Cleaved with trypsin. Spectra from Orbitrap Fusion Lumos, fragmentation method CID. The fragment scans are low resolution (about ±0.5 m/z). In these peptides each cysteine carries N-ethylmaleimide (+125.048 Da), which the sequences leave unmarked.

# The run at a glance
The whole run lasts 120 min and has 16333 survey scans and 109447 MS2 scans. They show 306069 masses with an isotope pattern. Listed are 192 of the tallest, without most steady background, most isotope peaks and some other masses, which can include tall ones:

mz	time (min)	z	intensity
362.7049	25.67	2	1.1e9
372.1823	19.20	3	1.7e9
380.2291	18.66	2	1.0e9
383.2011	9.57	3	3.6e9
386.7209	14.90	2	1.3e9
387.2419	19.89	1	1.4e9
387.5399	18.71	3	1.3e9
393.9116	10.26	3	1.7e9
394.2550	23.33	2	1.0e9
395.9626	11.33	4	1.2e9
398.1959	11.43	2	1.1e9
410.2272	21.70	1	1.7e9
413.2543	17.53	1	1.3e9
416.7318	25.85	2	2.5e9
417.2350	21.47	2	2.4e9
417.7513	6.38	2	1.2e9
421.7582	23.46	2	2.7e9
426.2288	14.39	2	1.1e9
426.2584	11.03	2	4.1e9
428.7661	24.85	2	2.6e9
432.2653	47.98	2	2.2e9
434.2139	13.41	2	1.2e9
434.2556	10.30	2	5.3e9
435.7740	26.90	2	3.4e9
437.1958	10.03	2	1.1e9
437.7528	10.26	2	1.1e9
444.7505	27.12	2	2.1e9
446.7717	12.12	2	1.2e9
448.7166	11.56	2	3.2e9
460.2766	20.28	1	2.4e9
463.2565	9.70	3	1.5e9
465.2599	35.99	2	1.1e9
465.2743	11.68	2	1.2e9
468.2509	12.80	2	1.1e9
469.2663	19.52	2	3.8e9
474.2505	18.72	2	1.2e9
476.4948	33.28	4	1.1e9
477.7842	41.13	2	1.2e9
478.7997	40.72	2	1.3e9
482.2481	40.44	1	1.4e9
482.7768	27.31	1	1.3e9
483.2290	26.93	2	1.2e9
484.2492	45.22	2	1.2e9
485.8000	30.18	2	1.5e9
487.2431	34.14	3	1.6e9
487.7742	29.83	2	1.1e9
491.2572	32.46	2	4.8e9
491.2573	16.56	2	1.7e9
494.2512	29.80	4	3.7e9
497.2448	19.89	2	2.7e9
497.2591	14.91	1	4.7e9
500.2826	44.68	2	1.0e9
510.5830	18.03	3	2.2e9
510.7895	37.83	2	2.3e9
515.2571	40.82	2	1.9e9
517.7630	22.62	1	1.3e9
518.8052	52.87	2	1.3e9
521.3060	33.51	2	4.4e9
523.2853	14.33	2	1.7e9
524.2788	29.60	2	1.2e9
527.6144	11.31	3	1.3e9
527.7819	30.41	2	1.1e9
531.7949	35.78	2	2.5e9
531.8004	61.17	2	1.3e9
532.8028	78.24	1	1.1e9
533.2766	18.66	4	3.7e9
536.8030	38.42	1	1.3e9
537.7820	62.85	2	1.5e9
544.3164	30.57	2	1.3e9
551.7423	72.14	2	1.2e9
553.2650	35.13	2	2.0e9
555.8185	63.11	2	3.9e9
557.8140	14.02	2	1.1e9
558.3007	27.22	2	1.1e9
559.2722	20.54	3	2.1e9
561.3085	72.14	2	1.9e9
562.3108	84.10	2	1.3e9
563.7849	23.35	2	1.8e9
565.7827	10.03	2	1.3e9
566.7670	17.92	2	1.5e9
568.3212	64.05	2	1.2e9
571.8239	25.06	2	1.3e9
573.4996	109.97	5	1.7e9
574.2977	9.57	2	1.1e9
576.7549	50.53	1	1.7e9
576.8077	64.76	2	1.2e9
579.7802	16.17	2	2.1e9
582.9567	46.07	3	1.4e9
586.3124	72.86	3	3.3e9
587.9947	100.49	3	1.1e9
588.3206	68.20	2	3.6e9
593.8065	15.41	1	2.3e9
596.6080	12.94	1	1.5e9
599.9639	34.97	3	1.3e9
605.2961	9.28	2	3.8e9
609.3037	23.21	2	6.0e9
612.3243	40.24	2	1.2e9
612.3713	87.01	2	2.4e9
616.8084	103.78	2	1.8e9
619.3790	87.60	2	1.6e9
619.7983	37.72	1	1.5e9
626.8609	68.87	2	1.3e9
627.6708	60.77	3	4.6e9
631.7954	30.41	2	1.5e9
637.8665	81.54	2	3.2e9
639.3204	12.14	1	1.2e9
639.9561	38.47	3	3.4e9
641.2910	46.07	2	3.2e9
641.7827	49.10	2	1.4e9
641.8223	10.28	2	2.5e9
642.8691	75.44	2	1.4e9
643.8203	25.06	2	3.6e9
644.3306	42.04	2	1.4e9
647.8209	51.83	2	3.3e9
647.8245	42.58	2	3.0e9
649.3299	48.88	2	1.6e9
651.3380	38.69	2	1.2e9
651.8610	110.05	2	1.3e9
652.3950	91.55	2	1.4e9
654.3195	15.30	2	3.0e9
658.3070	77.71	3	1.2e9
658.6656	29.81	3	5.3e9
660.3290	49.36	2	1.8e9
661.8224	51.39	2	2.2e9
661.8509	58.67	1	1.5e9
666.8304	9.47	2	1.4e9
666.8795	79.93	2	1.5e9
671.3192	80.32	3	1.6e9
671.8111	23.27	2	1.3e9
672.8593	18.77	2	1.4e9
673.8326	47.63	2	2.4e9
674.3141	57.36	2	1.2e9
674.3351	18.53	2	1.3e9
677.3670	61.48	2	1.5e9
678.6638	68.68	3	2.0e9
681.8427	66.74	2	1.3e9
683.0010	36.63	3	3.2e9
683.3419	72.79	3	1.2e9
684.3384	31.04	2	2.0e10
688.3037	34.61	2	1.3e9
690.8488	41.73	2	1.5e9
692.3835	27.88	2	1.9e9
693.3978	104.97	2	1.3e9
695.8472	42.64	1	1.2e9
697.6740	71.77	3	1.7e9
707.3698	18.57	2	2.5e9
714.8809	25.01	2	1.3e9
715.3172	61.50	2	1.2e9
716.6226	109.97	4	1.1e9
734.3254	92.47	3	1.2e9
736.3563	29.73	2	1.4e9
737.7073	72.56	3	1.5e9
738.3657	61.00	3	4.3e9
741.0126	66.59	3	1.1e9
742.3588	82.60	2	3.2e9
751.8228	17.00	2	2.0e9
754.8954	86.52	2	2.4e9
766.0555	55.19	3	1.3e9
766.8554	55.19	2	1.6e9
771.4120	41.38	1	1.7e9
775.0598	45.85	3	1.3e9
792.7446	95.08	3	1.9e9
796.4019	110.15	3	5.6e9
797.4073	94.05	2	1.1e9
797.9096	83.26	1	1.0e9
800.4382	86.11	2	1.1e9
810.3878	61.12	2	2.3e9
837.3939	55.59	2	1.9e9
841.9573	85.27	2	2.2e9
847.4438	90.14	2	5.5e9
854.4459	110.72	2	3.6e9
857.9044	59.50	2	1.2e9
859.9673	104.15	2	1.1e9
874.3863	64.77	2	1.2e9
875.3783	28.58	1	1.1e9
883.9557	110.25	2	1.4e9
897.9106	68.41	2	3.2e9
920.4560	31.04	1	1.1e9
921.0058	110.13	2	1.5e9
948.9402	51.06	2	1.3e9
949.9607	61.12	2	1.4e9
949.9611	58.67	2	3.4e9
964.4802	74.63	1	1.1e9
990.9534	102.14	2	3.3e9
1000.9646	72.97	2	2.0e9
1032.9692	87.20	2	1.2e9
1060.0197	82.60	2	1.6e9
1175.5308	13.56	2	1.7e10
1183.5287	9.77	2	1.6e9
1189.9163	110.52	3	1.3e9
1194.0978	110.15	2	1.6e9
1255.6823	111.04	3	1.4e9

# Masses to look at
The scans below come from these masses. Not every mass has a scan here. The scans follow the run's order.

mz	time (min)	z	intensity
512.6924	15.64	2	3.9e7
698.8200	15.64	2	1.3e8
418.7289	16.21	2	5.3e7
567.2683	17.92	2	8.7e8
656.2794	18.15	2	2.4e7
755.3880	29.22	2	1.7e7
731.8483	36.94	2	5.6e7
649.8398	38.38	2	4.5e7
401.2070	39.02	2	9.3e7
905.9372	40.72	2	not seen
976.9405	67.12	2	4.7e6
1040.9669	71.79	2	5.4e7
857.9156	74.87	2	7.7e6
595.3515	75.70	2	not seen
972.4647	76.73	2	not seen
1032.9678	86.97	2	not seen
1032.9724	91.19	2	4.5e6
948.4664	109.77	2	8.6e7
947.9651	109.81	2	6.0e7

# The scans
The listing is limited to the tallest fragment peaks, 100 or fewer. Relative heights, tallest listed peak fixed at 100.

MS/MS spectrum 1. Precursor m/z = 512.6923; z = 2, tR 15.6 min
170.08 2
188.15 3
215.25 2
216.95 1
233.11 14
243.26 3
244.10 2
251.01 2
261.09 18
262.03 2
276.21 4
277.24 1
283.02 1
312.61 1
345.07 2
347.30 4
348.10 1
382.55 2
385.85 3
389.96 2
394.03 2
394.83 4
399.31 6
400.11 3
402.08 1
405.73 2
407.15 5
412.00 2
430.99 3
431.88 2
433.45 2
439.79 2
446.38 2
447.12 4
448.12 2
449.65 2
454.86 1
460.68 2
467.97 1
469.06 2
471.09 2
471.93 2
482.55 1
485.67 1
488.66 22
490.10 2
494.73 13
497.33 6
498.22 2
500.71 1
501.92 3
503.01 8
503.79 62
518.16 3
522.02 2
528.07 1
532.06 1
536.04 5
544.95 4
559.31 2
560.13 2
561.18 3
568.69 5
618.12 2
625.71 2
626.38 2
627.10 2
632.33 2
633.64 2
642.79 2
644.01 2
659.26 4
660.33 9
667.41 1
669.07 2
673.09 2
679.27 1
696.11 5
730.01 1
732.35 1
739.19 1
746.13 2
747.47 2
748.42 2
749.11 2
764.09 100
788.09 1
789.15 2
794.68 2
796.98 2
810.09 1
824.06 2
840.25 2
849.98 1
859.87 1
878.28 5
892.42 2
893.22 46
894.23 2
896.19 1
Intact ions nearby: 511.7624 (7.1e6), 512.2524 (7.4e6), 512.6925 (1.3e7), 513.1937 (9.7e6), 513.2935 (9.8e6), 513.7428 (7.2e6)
Likeliest peptide: MECEMEK (99%)
Fragment matches: [(764.09, "y5"), (503.79, "precursor-H2O^2"), (893.22, "y6"), (261.09, "b2"), (233.11, "a2"), (536.04, "y4"), (878.28, "b6"), (407.15, "y3"), (276.21, "y2"), (518.16, "y4-H2O"), (894.23, "y6 iso1"), (746.13, "y5-H2O"), (749.11, "b5")]

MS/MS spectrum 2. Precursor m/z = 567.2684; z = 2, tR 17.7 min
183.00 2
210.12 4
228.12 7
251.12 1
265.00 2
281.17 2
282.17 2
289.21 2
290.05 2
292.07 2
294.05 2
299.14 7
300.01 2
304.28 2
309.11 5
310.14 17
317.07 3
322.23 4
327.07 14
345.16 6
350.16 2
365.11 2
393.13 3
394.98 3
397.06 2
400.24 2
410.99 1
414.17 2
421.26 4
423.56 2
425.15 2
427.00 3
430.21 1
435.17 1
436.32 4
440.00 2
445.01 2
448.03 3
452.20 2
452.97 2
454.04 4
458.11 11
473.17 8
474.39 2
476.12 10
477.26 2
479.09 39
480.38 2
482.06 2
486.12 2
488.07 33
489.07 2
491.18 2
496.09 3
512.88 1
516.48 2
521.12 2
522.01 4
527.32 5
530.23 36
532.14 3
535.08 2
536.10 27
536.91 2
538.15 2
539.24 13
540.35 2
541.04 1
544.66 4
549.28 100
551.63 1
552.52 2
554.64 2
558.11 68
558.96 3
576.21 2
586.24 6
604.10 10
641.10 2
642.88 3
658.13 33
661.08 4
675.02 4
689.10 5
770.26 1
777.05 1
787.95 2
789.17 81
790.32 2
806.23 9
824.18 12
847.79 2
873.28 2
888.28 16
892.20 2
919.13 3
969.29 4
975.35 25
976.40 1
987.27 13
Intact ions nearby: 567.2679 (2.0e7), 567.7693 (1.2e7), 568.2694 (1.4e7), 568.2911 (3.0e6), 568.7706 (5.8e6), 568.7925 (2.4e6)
Likeliest peptide: GTSVMQGYYK (99%)
Fragment matches: [(789.17, "y6"), (558.11, "precursor-H2O^2"), (479.09, "y8-H2O^2"), (530.23, "y4"), (658.13, "y5"), (488.07, "y8^2"), (975.35, "y8"), (310.14, "y2"), (888.28, "y7"), (327.07, "b4-H2O"), (987.27, "b9"), (539.24, "y9^2"), (824.18, "b8"), (458.11, "b5-H2O"), (476.12, "b5"), (604.10, "b6"), (806.23, "b8-H2O"), (473.17, "y3"), (228.12, "b3-H2O"), (586.24, "b6-H2O"), (345.16, "b4"), (969.29, "b9-H2O"), (661.08, "b7"), (317.07, "a4"), (641.10, "y5-NH3"), (790.32, "y6 iso1"), (477.26, "b5 iso1"), (976.40, "y8 iso1")]

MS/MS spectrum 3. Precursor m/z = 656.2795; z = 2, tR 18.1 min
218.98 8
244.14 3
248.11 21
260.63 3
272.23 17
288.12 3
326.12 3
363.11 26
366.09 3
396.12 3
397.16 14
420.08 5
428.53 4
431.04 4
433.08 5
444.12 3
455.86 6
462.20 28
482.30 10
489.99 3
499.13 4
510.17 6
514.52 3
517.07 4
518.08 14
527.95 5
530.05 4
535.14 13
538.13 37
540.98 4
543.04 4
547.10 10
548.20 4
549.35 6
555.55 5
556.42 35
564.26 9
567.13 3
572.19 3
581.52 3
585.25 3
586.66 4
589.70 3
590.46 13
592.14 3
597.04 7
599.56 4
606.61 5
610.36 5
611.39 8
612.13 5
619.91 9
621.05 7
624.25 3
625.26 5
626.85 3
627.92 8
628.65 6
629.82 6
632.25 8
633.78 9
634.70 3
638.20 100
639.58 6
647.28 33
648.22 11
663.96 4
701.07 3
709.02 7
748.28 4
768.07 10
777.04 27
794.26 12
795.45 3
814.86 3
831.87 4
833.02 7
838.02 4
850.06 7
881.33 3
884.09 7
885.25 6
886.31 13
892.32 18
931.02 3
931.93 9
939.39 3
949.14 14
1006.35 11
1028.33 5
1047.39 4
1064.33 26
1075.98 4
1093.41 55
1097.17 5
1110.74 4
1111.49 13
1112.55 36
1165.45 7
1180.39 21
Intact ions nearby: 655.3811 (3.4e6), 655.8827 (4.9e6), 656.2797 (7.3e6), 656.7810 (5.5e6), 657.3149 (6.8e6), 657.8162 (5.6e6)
Likeliest peptide: MSSNDEWVDTK (99%)
Fragment matches: [(1093.41, "y9"), (538.13, "y9-H2O^2"), (647.28, "precursor-H2O^2"), (462.20, "y4"), (363.11, "y3"), (1064.33, "b9"), (248.11, "y2"), (1180.39, "y10"), (892.32, "y7"), (518.08, "b5-NH3"), (535.14, "b5"), (1006.35, "y8"), (648.22, "y5"), (547.10, "y9^2"), (218.98, "b2"), (1165.45, "b10"), (420.08, "b4"), (517.07, "b5-H2O"), (1047.39, "b9-NH3"), (288.12, "b3-H2O")]

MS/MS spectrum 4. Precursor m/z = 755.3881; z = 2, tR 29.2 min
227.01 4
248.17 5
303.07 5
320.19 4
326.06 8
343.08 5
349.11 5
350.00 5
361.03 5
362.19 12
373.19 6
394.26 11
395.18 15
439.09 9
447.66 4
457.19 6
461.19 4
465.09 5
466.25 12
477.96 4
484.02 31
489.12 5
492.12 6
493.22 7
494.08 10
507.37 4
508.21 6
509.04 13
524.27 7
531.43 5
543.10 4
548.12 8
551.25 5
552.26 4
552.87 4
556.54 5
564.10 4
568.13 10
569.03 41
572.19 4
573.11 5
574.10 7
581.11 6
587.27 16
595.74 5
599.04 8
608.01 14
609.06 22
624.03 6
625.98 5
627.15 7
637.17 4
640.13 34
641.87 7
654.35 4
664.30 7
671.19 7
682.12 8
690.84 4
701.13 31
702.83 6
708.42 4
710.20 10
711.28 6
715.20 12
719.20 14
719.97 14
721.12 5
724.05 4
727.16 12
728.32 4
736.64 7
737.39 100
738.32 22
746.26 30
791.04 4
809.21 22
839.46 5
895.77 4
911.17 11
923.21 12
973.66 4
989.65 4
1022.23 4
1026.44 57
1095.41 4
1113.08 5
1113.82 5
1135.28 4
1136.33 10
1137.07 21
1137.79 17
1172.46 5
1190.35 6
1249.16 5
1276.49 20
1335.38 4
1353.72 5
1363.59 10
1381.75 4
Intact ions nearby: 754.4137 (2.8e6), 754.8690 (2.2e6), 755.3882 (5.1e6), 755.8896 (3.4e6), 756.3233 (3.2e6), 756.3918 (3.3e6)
Likeliest peptide: RYPAVNPIDSYSK (99%)
Fragment matches: [(1026.44, "b9"), (569.03, "b5-H2O"), (484.02, "y4"), (701.13, "b6"), (746.26, "precursor-H2O^2"), (809.21, "y7"), (1276.49, "b11"), (587.27, "b5"), (923.21, "y8"), (911.17, "b8"), (1363.59, "b12"), (599.04, "y5"), (581.11, "y5-H2O"), (1190.35, "y11"), (1172.46, "y11-H2O"), (303.07, "b2-NH3"), (1095.41, "b10-H2O"), (1022.23, "y9")]

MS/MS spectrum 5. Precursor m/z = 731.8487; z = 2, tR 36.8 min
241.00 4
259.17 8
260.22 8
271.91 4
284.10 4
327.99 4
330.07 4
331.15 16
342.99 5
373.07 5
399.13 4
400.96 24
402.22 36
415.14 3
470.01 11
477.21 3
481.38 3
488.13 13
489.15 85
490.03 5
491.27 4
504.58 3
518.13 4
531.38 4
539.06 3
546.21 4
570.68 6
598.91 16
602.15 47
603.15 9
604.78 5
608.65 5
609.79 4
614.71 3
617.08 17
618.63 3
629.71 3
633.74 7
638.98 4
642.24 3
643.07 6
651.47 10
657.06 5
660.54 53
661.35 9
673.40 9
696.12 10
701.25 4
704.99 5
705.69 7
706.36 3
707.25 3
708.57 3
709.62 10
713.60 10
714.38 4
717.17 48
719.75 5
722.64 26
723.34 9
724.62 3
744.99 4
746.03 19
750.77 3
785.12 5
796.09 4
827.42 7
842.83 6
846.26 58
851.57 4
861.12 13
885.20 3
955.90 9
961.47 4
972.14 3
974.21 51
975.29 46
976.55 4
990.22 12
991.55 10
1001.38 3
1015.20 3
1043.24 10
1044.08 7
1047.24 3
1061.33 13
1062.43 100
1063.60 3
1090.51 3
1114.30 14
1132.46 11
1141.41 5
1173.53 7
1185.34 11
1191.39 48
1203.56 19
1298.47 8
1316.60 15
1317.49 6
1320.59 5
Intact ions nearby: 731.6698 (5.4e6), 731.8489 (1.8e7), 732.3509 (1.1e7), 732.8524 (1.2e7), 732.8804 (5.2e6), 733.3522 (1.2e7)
Likeliest peptide: AAEESEEDISAALK (99%)
Fragment matches: [(1062.43, "y10"), (489.15, "y5"), (846.26, "y8"), (660.54, "y12^2"), (974.21, "b9"), (717.17, "y7"), (1191.39, "y11"), (602.15, "y6"), (975.29, "y9"), (402.22, "y4"), (722.64, "precursor-H2O^2"), (400.96, "b4"), (746.03, "b7"), (1203.56, "b12"), (617.08, "b6"), (598.91, "b6-H2O"), (331.15, "y3"), (1316.60, "b13"), (1114.30, "b11-H2O"), (1061.33, "b10"), (861.12, "b8"), (488.13, "b5"), (470.01, "b5-H2O"), (1185.34, "b12-H2O"), (1132.46, "b11"), (1043.24, "b10-H2O"), (696.12, "y13^2"), (603.15, "y6 iso1"), (260.22, "y2"), (1298.47, "b13-H2O"), (1044.08, "b10-H2O iso1"), (1317.49, "b13 iso1"), (1320.59, "y12"), (373.07, "a4"), (490.03, "y5 iso1"), (271.91, "b3"), (1063.60, "y10 iso1")]

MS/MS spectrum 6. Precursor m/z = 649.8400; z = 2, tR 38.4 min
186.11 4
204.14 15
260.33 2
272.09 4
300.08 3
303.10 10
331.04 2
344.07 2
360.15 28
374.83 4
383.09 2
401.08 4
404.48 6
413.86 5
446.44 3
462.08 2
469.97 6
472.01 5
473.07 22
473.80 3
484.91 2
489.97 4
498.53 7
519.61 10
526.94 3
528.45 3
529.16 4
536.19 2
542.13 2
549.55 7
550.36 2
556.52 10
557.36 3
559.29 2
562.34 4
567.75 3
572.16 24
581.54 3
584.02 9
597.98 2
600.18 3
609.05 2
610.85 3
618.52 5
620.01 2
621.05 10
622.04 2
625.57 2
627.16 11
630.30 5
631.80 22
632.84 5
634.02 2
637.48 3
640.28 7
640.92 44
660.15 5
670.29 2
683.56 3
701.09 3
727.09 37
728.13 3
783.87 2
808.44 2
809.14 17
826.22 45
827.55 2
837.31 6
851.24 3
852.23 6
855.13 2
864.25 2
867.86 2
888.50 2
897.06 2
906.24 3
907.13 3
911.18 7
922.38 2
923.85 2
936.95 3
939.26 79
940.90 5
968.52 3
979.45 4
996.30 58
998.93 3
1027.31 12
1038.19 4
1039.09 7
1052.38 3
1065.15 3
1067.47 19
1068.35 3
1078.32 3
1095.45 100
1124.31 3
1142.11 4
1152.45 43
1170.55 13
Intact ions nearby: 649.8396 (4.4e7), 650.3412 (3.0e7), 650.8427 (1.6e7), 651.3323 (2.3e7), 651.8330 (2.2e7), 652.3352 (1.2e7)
Likeliest peptide: RDYYEVLGVGK (99%)
Fragment matches: [(1095.45, "b9"), (939.26, "b7"), (996.30, "b8"), (826.22, "b6"), (640.92, "precursor-H2O^2"), (1152.45, "b10"), (727.09, "b5"), (360.15, "y4"), (572.16, "y6"), (473.07, "y5"), (1067.47, "a9"), (809.14, "b6-NH3"), (204.14, "y2"), (1027.31, "y9"), (303.10, "y3"), (272.09, "b2"), (728.13, "b5 iso1"), (1078.32, "b9-NH3"), (922.38, "b7-NH3"), (597.98, "b4"), (864.25, "y8")]

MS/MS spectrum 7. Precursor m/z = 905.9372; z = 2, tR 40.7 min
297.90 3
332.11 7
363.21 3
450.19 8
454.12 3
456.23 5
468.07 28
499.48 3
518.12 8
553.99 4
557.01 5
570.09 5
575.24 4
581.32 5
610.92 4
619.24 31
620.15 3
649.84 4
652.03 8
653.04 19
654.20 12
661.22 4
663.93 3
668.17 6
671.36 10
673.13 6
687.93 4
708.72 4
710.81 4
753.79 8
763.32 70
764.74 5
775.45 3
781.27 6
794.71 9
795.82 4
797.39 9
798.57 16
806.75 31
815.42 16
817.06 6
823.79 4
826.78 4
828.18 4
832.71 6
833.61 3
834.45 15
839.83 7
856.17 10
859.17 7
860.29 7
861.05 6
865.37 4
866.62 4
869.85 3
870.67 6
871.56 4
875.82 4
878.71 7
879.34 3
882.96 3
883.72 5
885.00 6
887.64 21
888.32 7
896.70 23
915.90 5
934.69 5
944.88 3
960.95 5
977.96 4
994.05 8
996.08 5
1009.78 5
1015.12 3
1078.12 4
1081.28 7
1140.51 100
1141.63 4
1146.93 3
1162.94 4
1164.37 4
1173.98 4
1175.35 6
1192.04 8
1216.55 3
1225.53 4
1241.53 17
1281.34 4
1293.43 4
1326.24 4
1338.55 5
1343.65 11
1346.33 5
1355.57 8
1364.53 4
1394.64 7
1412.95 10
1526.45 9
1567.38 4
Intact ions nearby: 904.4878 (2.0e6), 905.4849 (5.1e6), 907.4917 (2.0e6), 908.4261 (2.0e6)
Likeliest peptide: VVAEGNTPCPVTADGQK (98%)
Fragment matches: [(1140.51, "y10"), (806.75, "y15^2"), (619.24, "y6"), (896.70, "precursor-H2O^2"), (1241.53, "y11"), (815.42, "y8"), (671.36, "b7"), (797.39, "y8-H2O"), (518.12, "y5"), (1355.57, "y12"), (1394.64, "y13-H2O"), (332.11, "y3"), (456.23, "b5"), (1338.55, "y12-NH3"), (1141.63, "y10 iso1"), (620.15, "y6 iso1")]

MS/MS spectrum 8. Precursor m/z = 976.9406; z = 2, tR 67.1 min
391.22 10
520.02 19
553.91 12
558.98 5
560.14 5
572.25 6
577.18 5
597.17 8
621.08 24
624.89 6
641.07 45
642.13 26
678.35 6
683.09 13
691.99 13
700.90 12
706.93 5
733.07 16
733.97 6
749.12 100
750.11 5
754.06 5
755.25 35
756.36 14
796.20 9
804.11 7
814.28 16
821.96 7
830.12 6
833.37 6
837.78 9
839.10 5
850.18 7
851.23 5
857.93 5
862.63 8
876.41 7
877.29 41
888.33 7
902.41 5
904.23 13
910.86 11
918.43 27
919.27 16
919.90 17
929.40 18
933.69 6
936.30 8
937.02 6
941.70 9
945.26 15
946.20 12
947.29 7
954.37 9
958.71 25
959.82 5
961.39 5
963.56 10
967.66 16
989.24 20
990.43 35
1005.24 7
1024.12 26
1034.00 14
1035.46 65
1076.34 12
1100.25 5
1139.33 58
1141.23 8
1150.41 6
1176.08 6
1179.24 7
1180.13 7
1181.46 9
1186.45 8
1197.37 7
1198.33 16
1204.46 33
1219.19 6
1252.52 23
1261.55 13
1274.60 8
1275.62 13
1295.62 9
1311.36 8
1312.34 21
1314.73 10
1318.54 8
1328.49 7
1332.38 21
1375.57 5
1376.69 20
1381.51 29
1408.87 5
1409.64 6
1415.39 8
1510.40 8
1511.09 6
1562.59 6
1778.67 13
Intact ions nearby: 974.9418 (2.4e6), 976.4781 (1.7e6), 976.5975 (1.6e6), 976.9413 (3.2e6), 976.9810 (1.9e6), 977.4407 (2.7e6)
Likeliest peptide: EAELEELDFQGATEESR (99%)
Fragment matches: [(749.12, "y7"), (1139.33, "y10"), (877.29, "y8"), (1204.46, "b10"), (1381.51, "y12"), (1024.12, "y9"), (621.08, "y5"), (1252.52, "y11"), (1332.38, "b12"), (520.02, "y4"), (929.40, "b8"), (967.66, "precursor-H2O^2"), (814.28, "b7"), (683.09, "b6-H2O"), (1778.67, "b16"), (1261.55, "b11"), (691.99, "y6"), (553.91, "b5-H2O"), (1076.34, "b9"), (391.22, "y3"), (796.20, "b7-H2O"), (1186.45, "b10-H2O"), (1415.39, "b13-H2O"), (1510.40, "y13"), (1562.59, "b14"), (572.25, "b5"), (750.11, "y7 iso1")]

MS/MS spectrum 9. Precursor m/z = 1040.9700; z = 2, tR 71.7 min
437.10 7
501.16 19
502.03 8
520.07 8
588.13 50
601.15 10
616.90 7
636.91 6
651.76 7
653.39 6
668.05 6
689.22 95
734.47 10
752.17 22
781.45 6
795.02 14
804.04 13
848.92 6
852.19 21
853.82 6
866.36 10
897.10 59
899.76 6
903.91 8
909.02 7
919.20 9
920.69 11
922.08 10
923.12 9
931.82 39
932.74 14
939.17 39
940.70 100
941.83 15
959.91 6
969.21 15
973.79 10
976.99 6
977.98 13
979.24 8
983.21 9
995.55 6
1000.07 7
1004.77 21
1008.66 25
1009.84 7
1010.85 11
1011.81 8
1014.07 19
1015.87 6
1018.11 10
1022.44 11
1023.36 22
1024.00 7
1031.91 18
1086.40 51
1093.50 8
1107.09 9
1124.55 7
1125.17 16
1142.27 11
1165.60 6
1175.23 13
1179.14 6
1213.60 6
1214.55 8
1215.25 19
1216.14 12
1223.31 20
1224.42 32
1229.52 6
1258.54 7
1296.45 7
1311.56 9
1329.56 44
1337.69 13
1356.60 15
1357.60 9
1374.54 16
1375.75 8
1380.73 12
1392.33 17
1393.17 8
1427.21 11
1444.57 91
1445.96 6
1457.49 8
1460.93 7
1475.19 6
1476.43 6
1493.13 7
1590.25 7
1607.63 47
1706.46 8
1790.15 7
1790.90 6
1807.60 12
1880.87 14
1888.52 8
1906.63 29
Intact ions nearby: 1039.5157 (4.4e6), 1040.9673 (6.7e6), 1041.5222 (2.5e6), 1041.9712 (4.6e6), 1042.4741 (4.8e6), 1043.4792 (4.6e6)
Likeliest peptide: TVSWYDNEM[Oxidation]SYTSNLVR (99%)
Fragment matches: [(940.70, "y15^2"), (689.22, "y6"), (1444.57, "y12"), (897.10, "y14^2"), (1086.40, "y9"), (588.13, "y5"), (1607.63, "y13"), (1329.56, "y11"), (939.17, "y8"), (931.82, "y15-H2O^2"), (1906.63, "b16"), (752.17, "b6"), (852.19, "y7"), (501.16, "y4"), (1031.91, "precursor-H2O^2"), (1392.33, "b11"), (1125.17, "b9-NH3"), (1807.60, "b15"), (1142.27, "b9"), (502.03, "y4 iso1"), (1393.17, "b11 iso1"), (1229.52, "b10"), (1476.43, "b12-NH3")]

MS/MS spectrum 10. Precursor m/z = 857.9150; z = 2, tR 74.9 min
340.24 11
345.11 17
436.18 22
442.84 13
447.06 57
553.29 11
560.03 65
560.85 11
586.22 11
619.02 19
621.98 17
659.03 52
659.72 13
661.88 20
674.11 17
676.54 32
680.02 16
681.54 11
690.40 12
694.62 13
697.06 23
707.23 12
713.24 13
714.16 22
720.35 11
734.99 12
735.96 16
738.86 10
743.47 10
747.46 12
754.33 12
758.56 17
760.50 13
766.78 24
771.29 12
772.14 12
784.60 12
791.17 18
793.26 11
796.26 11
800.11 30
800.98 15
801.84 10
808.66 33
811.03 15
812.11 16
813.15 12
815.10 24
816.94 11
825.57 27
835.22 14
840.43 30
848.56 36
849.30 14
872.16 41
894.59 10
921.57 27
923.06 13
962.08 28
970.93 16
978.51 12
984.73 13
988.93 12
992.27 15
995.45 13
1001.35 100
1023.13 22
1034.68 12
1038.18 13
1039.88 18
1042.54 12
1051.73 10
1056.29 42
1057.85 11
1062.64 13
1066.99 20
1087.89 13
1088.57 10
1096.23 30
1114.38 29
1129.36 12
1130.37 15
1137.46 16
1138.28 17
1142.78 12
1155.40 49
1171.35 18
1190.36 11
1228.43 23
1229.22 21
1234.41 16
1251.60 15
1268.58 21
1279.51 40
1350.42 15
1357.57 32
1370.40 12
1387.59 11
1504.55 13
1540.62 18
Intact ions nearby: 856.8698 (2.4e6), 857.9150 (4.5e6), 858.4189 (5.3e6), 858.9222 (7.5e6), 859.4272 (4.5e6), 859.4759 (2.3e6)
Likeliest peptide: N[Deamidated]GNAENIENVVLGNEK (75%); NGN[Deamidated]AENIENVVLGNEK (15%)
Positional isomers that this scan does not fully resolve.
Fragment matches for the first candidate: [(1001.35, "y9"), (560.03, "y5"), (447.06, "y4"), (659.03, "y6"), (1155.40, "b11"), (1056.29, "b10"), (872.16, "y8"), (848.56, "precursor-H2O^2"), (1357.57, "y12"), (800.11, "y15^2"), (1114.38, "y10"), (1228.43, "y11"), (697.06, "b7-NH3"), (714.16, "b7"), (560.85, "y5 iso1")]

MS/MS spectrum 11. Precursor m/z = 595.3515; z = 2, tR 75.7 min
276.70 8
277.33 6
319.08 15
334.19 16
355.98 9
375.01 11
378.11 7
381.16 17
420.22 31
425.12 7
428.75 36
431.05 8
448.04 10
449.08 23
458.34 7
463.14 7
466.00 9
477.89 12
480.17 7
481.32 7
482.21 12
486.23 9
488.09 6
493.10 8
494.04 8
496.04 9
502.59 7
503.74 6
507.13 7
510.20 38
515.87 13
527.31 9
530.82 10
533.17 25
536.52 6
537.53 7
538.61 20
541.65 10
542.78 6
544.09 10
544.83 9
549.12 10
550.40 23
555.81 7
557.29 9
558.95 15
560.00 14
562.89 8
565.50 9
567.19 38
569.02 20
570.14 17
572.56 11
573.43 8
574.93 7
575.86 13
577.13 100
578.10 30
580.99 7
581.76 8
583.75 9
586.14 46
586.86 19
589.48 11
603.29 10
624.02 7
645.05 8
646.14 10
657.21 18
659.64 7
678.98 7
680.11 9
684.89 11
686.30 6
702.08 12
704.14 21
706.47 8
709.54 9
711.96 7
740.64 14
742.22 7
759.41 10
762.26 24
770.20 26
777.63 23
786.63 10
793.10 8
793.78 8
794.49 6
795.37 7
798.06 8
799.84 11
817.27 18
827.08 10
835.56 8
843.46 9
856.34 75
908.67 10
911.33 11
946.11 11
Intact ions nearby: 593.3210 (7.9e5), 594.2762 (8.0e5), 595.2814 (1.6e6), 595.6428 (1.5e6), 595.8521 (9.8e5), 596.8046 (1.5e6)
Likeliest peptide: LGYPLLLGTSR (99%)
Fragment matches: [(856.34, "y8"), (586.14, "precursor-H2O^2"), (510.20, "y9^2"), (428.75, "y8^2"), (420.22, "y4"), (770.20, "b7"), (533.17, "y5"), (657.21, "b6"), (334.19, "b3"), (759.41, "y7"), (646.14, "y6"), (544.09, "b5"), (431.05, "b4")]

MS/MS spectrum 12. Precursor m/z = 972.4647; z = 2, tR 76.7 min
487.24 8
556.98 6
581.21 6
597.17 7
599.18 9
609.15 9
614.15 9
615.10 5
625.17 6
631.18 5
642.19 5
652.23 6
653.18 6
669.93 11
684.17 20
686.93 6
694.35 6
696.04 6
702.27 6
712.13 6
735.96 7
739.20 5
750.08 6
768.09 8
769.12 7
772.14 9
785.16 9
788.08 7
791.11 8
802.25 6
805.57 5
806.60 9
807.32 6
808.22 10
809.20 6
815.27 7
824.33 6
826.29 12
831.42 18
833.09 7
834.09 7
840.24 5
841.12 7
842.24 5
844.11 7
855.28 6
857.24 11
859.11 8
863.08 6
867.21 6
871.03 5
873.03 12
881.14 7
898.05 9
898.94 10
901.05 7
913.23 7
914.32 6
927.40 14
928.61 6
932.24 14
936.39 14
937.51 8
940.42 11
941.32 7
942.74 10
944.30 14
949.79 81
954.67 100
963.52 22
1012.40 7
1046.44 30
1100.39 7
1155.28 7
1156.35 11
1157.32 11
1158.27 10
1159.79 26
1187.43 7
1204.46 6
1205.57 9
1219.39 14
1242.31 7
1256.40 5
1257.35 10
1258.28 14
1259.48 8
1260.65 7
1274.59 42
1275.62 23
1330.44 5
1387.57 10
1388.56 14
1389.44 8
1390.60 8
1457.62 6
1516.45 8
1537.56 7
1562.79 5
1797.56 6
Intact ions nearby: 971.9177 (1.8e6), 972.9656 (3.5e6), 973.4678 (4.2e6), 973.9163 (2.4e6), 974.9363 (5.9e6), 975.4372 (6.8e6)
Likeliest peptide: LAEENLDLNTFSYTEGK (99%)
Fragment matches: [(1274.59, "y11"), (1046.44, "y9"), (1159.79, "y10"), (1275.62, "y11 iso1"), (963.52, "precursor-H2O^2"), (684.17, "y6"), (831.42, "y7"), (932.24, "y8"), (1387.57, "y12"), (785.16, "b7"), (1012.40, "b9"), (597.17, "y5"), (653.18, "b6-NH3"), (694.35, "y12^2"), (652.23, "b6-H2O"), (642.19, "a6")]

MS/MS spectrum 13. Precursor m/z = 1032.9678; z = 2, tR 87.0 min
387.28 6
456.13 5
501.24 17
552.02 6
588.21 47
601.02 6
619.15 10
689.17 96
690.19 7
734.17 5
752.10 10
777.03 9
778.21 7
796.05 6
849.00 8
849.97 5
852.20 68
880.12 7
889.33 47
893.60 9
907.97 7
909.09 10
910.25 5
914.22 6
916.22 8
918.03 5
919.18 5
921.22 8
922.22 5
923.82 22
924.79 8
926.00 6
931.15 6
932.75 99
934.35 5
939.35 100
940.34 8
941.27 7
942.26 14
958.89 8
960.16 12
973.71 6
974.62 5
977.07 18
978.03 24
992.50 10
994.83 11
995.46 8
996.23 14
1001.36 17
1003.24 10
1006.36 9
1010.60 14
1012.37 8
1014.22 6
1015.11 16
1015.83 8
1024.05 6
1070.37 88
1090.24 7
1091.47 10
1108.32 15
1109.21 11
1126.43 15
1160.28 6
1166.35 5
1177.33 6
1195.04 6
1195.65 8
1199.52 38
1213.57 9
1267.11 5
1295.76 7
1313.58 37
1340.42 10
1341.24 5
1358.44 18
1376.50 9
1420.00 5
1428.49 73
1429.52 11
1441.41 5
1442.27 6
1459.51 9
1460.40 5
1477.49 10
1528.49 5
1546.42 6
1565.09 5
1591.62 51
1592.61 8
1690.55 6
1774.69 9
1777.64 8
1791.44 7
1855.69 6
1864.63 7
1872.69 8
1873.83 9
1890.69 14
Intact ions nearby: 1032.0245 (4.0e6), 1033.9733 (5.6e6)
Compared with scan 9, this peptide measures about 16.00 Da lighter. Shared peaks include that scan's b6, y4, y5, y6, y7 and y8. Moved by the same mass: that scan's b9 to 1126.43, b11 to 1376.50, b16 to 1890.69, y9 to 1070.37, y11 to 1313.58.
Likeliest peptide: TVSWYDNEMSYTSNLVR (99%)
Fragment matches: [(939.35, "y8"), (932.75, "y15^2"), (689.17, "y6"), (1070.37, "y9"), (1428.49, "y12"), (852.20, "y7"), (1591.62, "y13"), (588.21, "y5"), (889.33, "y14^2"), (1199.52, "y10"), (1313.58, "y11"), (923.82, "y15-H2O^2"), (1358.44, "b11-H2O"), (501.24, "y4"), (1108.32, "b9-H2O"), (1126.43, "b9"), (1890.69, "b16"), (1109.21, "b9-H2O iso1"), (1429.52, "y12 iso1"), (1477.49, "b12"), (752.10, "b6"), (619.15, "b5-H2O"), (1459.51, "b12-H2O"), (1376.50, "b11"), (1774.69, "b15-NH3"), (1873.83, "b16-H2O iso1"), (1592.61, "y13 iso1"), (1777.64, "y14"), (1872.69, "b16-H2O"), (940.34, "y8 iso1"), (1864.63, "y15"), (690.19, "y6 iso1"), (1546.42, "b13-H2O"), (387.28, "y3"), (734.17, "b6-H2O"), (456.13, "b4-H2O")]

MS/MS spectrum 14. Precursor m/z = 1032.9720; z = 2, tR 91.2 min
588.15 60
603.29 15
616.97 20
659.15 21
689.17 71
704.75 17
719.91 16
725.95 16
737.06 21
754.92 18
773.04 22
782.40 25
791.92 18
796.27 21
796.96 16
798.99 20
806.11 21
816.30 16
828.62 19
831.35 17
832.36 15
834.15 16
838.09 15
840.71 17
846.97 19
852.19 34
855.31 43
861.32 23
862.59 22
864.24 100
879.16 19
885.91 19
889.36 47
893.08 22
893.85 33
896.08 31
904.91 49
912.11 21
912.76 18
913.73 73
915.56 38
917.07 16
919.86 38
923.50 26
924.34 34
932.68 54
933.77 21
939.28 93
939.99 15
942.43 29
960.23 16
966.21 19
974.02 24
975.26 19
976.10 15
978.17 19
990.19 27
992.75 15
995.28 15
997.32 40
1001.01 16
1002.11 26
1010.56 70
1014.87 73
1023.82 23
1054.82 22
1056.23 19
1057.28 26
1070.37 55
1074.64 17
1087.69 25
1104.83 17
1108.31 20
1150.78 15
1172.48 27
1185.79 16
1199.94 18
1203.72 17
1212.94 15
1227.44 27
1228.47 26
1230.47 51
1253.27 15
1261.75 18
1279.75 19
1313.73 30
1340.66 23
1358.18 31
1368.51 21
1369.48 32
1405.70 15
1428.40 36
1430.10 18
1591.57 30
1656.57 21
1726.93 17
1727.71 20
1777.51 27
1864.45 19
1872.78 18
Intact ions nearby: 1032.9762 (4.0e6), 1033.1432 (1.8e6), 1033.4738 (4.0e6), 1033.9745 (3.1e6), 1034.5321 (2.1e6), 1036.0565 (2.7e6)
The same precursor as scan 13, but 4 min later. Recurring here: that scan's y7, y8, y9, y12, y13, y14, y14^2 and y15^2.
Likeliest peptide: TVSWYDNEMSYTSNLVR (99%)
Fragment matches: [(939.28, "y8"), (689.17, "y6"), (588.15, "y5"), (1070.37, "y9"), (932.68, "y15^2"), (889.36, "y14^2"), (1428.40, "y12"), (852.19, "y7"), (1591.57, "y13"), (1777.51, "y14"), (1023.82, "precursor-H2O^2"), (796.27, "y13^2"), (1108.31, "b9-H2O"), (978.17, "b8-NH3"), (995.28, "b8")]

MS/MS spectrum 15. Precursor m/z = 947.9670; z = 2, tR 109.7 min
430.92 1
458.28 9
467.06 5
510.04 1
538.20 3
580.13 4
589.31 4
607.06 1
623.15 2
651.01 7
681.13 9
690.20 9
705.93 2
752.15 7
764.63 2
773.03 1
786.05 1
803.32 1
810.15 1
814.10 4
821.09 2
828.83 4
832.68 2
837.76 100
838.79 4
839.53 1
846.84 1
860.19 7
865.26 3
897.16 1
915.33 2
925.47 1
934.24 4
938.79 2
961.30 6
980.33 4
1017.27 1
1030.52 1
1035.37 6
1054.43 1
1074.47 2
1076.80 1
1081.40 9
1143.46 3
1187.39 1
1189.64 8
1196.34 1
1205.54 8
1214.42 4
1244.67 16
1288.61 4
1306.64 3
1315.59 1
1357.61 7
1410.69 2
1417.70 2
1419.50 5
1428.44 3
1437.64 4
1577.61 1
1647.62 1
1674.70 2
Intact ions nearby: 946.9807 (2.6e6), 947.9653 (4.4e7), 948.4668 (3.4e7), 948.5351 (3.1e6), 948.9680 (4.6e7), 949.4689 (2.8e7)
Likeliest peptide: GYPGYLYSELATLYER (99%)
Fragment matches: [(837.76, "y14^2"), (1244.67, "y10"), (681.13, "y5"), (1081.40, "y9"), (651.01, "b6"), (1357.61, "y11"), (752.15, "y6"), (467.06, "y3"), (828.83, "y14-H2O^2"), (814.10, "b7"), (580.13, "y4"), (1214.42, "b11"), (1428.44, "b13"), (1143.46, "b10"), (538.20, "b5"), (865.26, "y7"), (623.15, "a6")]

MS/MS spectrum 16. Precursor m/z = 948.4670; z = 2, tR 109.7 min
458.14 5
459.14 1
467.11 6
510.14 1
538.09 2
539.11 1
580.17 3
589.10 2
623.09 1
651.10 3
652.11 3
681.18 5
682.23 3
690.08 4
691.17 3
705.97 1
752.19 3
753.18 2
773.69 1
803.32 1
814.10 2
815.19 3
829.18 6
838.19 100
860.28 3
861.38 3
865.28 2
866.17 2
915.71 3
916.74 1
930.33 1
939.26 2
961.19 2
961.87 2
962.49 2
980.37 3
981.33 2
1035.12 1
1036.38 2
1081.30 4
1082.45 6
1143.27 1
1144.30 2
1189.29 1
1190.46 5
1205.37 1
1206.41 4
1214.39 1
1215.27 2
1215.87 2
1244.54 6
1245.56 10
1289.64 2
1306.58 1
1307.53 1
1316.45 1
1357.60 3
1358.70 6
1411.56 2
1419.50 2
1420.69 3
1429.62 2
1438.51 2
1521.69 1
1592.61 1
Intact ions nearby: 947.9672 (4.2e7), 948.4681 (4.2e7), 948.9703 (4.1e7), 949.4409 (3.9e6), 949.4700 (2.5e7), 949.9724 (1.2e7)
Likeliest peptide: GYPGYLYSELATLYER at M+1 (99%)
Fragment matches: [(838.19, "y14^2"), (1244.54, "y10"), (467.11, "y3"), (681.18, "y5"), (1081.30, "y9"), (651.10, "b6"), (752.19, "y6"), (1357.60, "y11"), (682.23, "y5 iso1"), (580.17, "y4"), (814.10, "b7"), (865.28, "y7"), (538.09, "b5")]

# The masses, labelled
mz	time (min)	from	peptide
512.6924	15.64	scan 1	MECEMEK
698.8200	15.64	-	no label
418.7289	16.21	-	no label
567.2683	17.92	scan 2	GTSVMQGYYK
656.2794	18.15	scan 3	MSSNDEWVDTK
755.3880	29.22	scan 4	RYPAVNPIDSYSK
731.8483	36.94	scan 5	AAEESEEDISAALK
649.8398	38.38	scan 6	RDYYEVLGVGK
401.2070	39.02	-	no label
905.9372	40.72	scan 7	VVAEGNTPCPVTADGQK
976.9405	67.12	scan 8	EAELEELDFQGATEESR
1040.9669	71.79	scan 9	TVSWYDNEM[Oxidation]SYTSNLVR
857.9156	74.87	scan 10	N[Deamidated]GNAENIENVVLGNEK (site uncertain)
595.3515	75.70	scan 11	LGYPLLLGTSR
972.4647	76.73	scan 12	LAEENLDLNTFSYTEGK
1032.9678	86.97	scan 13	TVSWYDNEMSYTSNLVR
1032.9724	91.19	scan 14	TVSWYDNEMSYTSNLVR
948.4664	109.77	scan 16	GYPGYLYSELATLYER at M+1
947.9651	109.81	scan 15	GYPGYLYSELATLYER